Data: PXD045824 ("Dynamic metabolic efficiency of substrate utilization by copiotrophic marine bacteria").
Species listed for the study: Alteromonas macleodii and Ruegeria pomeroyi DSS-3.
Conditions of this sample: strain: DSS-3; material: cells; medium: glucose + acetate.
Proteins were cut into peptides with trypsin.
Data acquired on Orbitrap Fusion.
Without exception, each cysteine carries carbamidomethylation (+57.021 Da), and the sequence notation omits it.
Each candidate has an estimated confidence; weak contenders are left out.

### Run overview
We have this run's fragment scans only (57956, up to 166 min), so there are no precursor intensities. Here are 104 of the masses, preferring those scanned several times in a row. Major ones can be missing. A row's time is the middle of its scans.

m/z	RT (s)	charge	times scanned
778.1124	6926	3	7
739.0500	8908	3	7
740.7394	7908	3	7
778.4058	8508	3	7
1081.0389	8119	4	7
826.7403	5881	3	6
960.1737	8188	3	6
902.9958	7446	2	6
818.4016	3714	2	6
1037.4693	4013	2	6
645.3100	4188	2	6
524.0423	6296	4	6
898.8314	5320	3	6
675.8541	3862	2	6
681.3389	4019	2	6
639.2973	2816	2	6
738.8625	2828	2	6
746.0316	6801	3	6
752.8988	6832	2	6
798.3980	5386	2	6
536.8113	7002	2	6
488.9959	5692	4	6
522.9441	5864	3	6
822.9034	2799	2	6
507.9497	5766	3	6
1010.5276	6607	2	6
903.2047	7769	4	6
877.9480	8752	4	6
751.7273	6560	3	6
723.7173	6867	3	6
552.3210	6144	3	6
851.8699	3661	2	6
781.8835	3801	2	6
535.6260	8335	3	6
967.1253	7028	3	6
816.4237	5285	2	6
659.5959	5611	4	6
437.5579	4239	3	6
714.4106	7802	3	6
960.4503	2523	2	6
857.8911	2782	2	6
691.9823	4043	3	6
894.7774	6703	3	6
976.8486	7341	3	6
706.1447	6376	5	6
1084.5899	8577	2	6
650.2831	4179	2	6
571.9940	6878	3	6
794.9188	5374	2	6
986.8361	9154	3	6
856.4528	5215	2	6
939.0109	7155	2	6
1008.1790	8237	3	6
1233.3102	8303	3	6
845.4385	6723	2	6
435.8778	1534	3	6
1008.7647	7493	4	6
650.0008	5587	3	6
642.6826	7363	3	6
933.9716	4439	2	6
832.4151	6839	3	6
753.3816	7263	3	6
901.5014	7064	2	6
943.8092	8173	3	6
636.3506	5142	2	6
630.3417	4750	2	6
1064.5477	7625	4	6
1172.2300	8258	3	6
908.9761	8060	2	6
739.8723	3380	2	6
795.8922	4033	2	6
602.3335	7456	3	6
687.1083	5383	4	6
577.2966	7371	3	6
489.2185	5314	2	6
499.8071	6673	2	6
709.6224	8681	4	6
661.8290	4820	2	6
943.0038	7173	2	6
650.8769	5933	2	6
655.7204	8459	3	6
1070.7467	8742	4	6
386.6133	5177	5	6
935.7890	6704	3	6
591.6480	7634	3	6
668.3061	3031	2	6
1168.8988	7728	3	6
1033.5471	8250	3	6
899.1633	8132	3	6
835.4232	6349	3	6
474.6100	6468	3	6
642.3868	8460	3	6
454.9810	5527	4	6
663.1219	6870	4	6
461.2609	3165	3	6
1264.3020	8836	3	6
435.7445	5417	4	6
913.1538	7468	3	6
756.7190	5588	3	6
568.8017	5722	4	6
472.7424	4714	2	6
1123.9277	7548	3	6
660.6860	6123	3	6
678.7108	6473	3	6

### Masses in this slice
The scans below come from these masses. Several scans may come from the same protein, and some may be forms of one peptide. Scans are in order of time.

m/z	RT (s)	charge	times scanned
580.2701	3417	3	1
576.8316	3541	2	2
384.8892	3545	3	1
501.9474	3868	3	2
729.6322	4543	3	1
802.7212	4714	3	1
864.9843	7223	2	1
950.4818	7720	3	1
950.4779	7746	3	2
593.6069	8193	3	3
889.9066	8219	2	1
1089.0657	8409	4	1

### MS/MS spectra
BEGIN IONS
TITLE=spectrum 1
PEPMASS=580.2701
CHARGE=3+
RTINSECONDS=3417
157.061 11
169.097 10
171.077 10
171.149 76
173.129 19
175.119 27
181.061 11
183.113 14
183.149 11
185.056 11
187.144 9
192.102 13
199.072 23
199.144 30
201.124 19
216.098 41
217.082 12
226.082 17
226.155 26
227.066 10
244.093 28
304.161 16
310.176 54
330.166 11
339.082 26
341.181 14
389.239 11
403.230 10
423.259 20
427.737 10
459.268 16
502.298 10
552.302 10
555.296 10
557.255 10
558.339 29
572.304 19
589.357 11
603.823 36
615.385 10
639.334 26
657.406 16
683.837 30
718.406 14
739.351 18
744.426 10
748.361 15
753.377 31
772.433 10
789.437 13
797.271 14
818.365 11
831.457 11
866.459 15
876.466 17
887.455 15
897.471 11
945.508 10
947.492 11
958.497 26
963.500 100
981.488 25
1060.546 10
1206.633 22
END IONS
Fragment ions:
y2 310.18
y3 423.26
y4 552.30
y5 639.33
y6 753.38
y7 866.46
y8 981.49
y9^2+ 555.30
y10 1206.63
y10^2+ 603.82
y11^2+ 683.84
y12^2+ 748.36
b2 244.09
y12-H2O^2+ 739.35
b2-H2O 226.08
b2-NH3 227.07
a2 216.10
internal SEL 330.17
internal PKD 341.18
What it could be:
#1 NEECPKDINSELYK (prob. 99%)

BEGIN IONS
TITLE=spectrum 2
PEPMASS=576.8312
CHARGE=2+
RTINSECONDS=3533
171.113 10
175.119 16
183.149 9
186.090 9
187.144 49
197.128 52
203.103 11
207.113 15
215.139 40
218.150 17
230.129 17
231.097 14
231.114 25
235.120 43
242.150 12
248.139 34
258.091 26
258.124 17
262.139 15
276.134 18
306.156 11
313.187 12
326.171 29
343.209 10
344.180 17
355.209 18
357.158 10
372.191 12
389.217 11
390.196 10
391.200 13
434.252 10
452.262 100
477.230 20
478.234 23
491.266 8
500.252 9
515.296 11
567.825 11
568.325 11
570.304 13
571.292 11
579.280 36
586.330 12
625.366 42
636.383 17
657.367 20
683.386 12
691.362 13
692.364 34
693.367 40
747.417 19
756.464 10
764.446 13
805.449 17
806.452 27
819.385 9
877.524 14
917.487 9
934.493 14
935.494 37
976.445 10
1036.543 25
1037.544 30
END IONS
Fragment ions:
y2 218.15
y3 355.21
y4 452.26
y6 636.38
y7 764.45
y8 877.52
b2 276.13
b3 389.22
y4-H2O 434.25
y7-NH3 747.42
b2-H2O 258.12
b3-NH3 372.19
b4-NH3 500.25
b5-H2O 570.30
b5-NH3 571.29
b6-H2O 683.39
a2 248.14
parent-H2O^2+ 567.83
internal PHA 306.16
internal IQA 313.19
parent-H2O^2+ 13C 568.33
What it could be:
#1 QFIQAIPHAK (prob. 99%)

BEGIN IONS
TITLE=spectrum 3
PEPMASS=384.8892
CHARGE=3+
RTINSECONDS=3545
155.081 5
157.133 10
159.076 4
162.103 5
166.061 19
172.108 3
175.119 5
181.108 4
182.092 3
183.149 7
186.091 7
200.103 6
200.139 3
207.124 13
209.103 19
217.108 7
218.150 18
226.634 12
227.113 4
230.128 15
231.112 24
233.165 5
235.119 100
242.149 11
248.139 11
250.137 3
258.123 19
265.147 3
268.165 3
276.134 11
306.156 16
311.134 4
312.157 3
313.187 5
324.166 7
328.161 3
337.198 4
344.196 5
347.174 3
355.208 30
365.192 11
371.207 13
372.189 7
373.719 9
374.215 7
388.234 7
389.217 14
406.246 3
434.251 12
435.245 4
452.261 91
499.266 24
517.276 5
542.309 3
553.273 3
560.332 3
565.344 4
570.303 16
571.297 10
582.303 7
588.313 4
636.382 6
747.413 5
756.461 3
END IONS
The same neutral mass as scan 2, in a different charge state and at about the same time. Shared peaks include that scan's b2, b3, y2, y3, y4 and y6.
Fragment ions:
y2 218.15
y3 355.21
y4 452.26
y4^2+ 226.63
y5 565.34
y6 636.38
b2 276.13
b3 389.22
b4 517.28
b5 588.31
y2-H2O 200.14
y3-H2O 337.20
y4-H2O 434.25
y7-NH3 747.41
y7-NH3^2+ 374.22
b2-H2O 258.12
b3-H2O 371.21
b3-NH3 372.19
b4-H2O 499.27
b5-H2O 570.30
a2 248.14
internal QA-CO 172.11
internal HA-CO 181.11
internal QA 200.10
internal PH-CO 207.12
internal HA 209.10
internal PH 235.12
internal IQ 242.15
internal PHA 306.16
internal IQA 313.19
What it could be:
#1 QFIQAIPHAK (prob. 99%)

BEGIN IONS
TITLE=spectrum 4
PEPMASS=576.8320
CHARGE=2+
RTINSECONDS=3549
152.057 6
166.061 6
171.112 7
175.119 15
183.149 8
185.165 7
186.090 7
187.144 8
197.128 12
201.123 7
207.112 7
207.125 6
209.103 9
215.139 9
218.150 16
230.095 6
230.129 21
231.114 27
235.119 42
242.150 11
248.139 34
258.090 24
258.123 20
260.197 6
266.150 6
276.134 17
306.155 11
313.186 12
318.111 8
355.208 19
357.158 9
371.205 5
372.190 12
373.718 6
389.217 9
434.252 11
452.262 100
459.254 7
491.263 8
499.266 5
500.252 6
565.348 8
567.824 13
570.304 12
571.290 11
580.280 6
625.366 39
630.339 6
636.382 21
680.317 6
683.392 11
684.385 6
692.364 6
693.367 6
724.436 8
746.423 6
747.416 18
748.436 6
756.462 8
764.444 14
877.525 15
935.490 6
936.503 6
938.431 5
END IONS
Same precursor as scan 2 and at about the same time. The peaks in common include that scan's b2, b3, y2, y3, y4, y6, y7 and y8.
Fragment ions:
y2 218.15
y3 355.21
y4 452.26
y5 565.35
y6 636.38
y7 764.44
y8 877.53
b2 276.13
b3 389.22
y2-NH3 201.12
y4-H2O 434.25
y7-NH3 747.42
b2-H2O 258.12
b3-H2O 371.21
b3-NH3 372.19
b4-H2O 499.27
b4-NH3 500.25
b5-H2O 570.30
b5-NH3 571.29
b6-H2O 683.39
b8-H2O^2+ 459.25
a2 248.14
parent-H2O^2+ 567.82
internal PH-CO 207.13
internal HA 209.10
internal PH 235.12
internal IQ 242.15
internal PHA 306.16
internal IQA 313.19
What it could be:
#1 QFIQAIPHAK (prob. 99%)

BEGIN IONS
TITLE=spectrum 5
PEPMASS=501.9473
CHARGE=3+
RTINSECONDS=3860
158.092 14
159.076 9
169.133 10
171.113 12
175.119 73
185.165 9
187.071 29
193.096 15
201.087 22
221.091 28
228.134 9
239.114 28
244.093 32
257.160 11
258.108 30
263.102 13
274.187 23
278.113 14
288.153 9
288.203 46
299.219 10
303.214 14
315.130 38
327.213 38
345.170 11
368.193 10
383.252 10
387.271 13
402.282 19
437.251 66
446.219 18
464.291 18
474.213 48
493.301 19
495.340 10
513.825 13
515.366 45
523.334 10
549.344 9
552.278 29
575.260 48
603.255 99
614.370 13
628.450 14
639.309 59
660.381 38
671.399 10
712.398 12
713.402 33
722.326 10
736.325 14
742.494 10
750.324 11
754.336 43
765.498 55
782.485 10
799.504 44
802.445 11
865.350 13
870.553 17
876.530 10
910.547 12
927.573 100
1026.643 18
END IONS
Fragment ions: none
What it could be: unidentified
A peptide near this m/z would explain some peaks: RMGEEFDSDYVR, 3+, precursor 501.89. Ions: y1 175.12, y2 274.19, b3 345.17, y3 437.25, b4 474.21, y4 552.28, b5 603.26, y5 639.31, b6 750.32, y6 754.34, b7 865.35

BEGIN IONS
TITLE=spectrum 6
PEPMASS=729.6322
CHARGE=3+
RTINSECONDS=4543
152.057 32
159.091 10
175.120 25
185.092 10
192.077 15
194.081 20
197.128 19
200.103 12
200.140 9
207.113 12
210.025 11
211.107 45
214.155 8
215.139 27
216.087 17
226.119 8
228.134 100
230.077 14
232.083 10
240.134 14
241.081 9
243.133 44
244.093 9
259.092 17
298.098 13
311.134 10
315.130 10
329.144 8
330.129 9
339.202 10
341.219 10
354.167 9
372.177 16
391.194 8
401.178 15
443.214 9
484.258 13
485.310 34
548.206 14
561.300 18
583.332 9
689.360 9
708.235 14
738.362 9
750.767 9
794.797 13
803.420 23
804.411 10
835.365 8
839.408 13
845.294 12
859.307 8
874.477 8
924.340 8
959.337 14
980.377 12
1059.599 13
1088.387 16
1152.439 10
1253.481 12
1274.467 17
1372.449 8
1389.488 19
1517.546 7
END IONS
Fragment ions:
y4 548.21
y5 708.24
y6 845.29
y7 959.34
y8 1088.39
y9 1274.47
y10 1389.49
y11 1517.55
y12^2+ 794.80
y13^2+ 859.31
y15^2+ 980.38
b2 228.13
b3 341.22
y10-NH3 1372.45
y11-NH3^2+ 750.77
b2-NH3 211.11
a2 200.14
internal EAQ-H2O 311.13
internal AQD 315.13
internal EAQ 329.14
internal EEA 330.13
internal LEE-H2O 354.17
internal LEE 372.18
internal LEEA 443.21
imm(W) 159.09
What it could be:
#1 VQLEEAQDWENHCHNDY (prob. 99%)

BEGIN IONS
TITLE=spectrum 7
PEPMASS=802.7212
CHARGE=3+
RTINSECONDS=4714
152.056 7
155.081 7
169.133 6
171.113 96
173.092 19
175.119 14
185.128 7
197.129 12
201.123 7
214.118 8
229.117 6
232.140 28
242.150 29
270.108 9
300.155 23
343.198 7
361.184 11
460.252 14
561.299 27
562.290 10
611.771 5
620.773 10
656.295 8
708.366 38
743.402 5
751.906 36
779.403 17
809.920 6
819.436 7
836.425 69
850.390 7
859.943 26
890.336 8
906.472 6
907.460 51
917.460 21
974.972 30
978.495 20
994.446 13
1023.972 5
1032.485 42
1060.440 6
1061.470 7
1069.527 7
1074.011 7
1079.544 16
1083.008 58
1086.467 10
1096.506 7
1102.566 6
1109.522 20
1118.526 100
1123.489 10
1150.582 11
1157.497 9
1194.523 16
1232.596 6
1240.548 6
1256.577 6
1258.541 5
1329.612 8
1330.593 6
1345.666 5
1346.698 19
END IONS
Fragment ions:
y1 175.12
y2 232.14
y3 361.18
y4 460.25
y5 561.30
y6 708.37
y7 779.40
y8 836.43
y9 907.46
y10 978.50
y11 1079.54
y12 1150.58
y14 1346.70
y15^2+ 751.91
y17^2+ 859.94
y18^2+ 917.46
y19^2+ 974.97
y20^2+ 1032.49
y21^2+ 1083.01
y22^2+ 1118.53
b2 171.11
b3 242.15
b4 343.20
b11 1157.50
b12 1256.58
y20-NH3^2+ 1023.97
y21-H2O^2+ 1074.01
y22-H2O^2+ 1109.52
internal AT-H2O 155.08
internal PV-CO 169.13
internal AT 173.09
internal PV 197.13
internal TV 201.12
internal VE 229.12
What it could be:
#1 AVATDDDTDRPVATAAGAFTVEGR (prob. 99%)

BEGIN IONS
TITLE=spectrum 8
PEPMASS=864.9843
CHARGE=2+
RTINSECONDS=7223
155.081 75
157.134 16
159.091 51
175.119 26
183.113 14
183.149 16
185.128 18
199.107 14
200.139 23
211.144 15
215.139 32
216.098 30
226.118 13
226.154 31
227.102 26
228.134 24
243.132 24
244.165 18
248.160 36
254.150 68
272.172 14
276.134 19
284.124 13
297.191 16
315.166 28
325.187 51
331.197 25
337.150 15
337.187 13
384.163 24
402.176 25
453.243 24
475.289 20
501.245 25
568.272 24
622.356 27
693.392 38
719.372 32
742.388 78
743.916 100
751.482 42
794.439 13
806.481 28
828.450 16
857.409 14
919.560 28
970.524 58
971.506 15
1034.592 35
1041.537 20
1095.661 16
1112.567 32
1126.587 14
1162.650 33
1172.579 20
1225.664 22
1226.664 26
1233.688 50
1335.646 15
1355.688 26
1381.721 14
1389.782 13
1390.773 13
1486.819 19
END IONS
Fragment ions:
y2 248.16
y4 475.29
y5 622.36
y6 693.39
y7 806.48
y8 919.56
y9 1034.59
y10 1162.65
y11 1233.69
y13 1389.78
y14 1486.82
y14^2+ 743.92
b2 243.13
a2 215.14
internal GVA 228.13
internal PGV 254.15
internal EPG 284.12
internal PGVA 325.19
internal PGVAQ 453.24
internal PGVAQD 568.27
What it could be:
#1 LEPGVAQDLLAFNITK (prob. 99%)

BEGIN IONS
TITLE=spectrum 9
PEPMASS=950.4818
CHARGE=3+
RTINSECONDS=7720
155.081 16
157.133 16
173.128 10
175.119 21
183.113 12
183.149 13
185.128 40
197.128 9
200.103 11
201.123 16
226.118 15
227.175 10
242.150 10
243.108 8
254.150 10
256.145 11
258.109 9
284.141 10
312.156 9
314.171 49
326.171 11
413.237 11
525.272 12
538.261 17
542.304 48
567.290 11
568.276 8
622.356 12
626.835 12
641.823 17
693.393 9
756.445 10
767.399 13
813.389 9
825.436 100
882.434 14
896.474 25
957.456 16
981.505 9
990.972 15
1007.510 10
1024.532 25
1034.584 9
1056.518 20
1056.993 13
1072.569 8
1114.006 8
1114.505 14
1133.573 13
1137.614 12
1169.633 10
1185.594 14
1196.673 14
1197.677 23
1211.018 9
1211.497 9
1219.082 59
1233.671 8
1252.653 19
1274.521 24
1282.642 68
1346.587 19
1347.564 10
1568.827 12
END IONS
Relative to scan 8, this peptide measures about 1120.47 Da heavier. Recurring here: scan 8's y5, y6, y9 and y11.
Fragment ions:
y5 622.36
y6 693.39
y9 1034.58
y11 1233.67
b2 243.11
y19-NH3^2+ 1072.57
b11-NH3 1346.59
What it could be:
#1 QNTTDEFERLEPGVAQDLLAFNITK (prob. 60%)

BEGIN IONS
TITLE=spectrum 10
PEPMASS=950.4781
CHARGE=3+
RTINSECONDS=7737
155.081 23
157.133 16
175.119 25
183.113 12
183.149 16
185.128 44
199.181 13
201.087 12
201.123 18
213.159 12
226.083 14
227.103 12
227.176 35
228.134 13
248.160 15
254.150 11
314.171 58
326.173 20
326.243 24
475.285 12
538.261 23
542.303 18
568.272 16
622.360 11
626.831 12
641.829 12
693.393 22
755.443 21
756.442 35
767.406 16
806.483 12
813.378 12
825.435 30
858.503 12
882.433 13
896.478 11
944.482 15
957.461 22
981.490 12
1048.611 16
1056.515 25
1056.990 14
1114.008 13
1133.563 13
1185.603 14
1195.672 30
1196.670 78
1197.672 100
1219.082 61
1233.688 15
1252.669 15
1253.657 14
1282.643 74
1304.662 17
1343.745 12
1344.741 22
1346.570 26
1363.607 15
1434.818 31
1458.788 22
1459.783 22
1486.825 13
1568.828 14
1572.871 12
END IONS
Against scan 8, this peptide measures about 1120.46 Da heavier. Shared peaks include scan 8's y2, y4, y5, y6, y7, y11 and y14. Shifted by that mass: scan 8's b2 to 1363.61 (b11 here).
Fragment ions:
y2 248.16
y4 475.29
y5 622.36
y6 693.39
y7 806.48
y11 1233.69
y14 1486.83
y22^2+ 1253.66
b11 1363.61
b2-NH3 226.08
b11-NH3 1346.57
parent-H2O^3+ 944.48
What it could be:
#1 QNTTDEFERLEPGVAQDLLAFNITK (prob. 90%)

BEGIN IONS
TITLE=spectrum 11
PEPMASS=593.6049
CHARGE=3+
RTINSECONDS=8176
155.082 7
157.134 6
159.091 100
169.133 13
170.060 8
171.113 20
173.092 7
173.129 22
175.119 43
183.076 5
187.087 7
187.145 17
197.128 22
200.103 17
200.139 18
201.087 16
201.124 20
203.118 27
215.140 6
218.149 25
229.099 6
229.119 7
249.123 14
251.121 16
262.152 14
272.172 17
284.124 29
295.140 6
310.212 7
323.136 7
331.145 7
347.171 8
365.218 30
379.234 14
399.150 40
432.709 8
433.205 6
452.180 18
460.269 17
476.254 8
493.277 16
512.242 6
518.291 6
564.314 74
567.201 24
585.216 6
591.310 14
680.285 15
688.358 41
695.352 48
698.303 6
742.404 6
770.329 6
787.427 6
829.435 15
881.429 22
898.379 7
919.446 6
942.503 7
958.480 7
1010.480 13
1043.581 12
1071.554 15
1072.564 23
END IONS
Fragment ions:
y2 218.15
y3 365.22
y4 493.28
y5 564.31
y6 695.35
y7 881.43
y8 1010.48
b3 284.12
b6 585.22
b7 698.30
b9 898.38
y2-H2O 200.14
y2-NH3 201.12
y4-NH3 476.25
y7-NH3^2+ 432.71
b4-H2O 323.14
b5-H2O 452.18
b6-H2O 567.20
b7-H2O 680.29
internal GP 155.08
internal AE-CO 173.09
internal AE-H2O 183.08
internal AQ 200.10
internal AE 201.09
internal DL 229.12
internal MAQ 331.15
internal AQF 347.17
internal PGED 399.15
imm(W) 159.09
What it could be:
#1 EGPGEDLAEWMAQFAK (prob. 99%)

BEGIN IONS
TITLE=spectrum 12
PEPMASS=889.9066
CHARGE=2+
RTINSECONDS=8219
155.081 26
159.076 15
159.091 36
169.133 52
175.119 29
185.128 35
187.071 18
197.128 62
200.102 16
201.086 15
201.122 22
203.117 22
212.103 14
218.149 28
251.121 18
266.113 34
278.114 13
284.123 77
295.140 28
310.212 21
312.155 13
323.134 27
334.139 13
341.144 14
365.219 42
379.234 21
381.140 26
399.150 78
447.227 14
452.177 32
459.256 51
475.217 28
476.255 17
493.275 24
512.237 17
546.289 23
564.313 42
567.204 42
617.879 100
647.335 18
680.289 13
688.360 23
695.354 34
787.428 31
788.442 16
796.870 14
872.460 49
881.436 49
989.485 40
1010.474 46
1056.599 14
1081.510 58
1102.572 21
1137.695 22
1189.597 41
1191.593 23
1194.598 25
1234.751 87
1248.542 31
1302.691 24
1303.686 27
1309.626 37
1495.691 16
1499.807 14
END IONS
The same neutral mass as scan 11, in a different charge state. Recurring here: scan 11's b3, y2, y3, y4, y5, y6, y7 and y8.
Fragment ions:
y2 218.15
y3 365.22
y4 493.28
y5 564.31
y6 695.35
y7 881.44
y8 1010.47
y9 1081.51
y10 1194.60
y11 1309.63
y13 1495.69
y14^2+ 796.87
b2 187.07
b3 284.12
b4 341.14
y2-NH3 201.12
y4-NH3 476.26
b3-H2O 266.11
b4-H2O 323.13
b5-H2O 452.18
b6-H2O 567.20
b7-H2O 680.29
a2 159.08
internal GPG 212.10
internal PGED 399.15
internal PGEDL 512.24
imm(W) 159.09
What it could be:
#1 EGPGEDLAEWMAQFAK (prob. 99%)

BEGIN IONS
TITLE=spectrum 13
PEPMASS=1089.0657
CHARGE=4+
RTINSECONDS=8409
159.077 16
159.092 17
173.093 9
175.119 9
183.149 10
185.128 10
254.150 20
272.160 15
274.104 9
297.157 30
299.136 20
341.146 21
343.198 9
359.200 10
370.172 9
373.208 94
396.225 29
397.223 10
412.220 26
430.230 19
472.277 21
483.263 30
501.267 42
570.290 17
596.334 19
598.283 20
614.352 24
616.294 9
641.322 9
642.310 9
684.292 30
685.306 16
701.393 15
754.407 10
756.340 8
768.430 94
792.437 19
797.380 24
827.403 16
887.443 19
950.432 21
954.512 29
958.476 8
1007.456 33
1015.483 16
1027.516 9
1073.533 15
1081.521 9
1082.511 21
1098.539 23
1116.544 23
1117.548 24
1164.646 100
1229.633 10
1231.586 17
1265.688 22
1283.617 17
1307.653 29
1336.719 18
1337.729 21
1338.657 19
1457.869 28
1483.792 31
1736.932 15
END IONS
Fragment ions: none
What it could be: not identified

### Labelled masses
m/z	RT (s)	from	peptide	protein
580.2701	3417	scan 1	NEECPKDINSELYK	Uncharacterized protein (Q5LUL7)
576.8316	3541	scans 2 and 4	QFIQAIPHAK	Thioesterase family protein (Q5LPD7)
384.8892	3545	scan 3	QFIQAIPHAK	Thioesterase family protein (Q5LPD7)
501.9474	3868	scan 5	no label	-
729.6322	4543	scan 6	VQLEEAQDWENHCHNDY	Uncharacterized protein (Q5LUL7)
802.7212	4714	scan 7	AVATDDDTDRPVATAAGAFTVEGR	Thioesterase family protein (Q5LPD7)
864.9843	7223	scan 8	LEPGVAQDLLAFNITK	Uncharacterized protein (Q5LUL7)
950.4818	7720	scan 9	QNTTDEFERLEPGVAQDLLAFNITK (uncertain)	Uncharacterized protein (Q5LUL7), if the peptide is right
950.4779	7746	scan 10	QNTTDEFERLEPGVAQDLLAFNITK	Uncharacterized protein (Q5LUL7)
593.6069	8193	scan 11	EGPGEDLAEWMAQFAK	Uncharacterized protein (Q5LUL7)
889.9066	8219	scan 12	EGPGEDLAEWMAQFAK	Uncharacterized protein (Q5LUL7)
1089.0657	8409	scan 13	no label	-

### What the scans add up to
- Scans 1, 6, 8, 10, 11 and 12: 5 peptides of Uncharacterized protein (SPO1037, Q5LUL7). These scans cover residues 29-53, 113-128, 309-322 and 420-436 of its 436 residues. Scan 9 may belong here too.
- Scans 2, 3, 4 and 7: 2 peptides of Thioesterase family protein (SPO2911, Q5LPD7). These scans cover residues 27-36 and 133-156 of its 156 residues.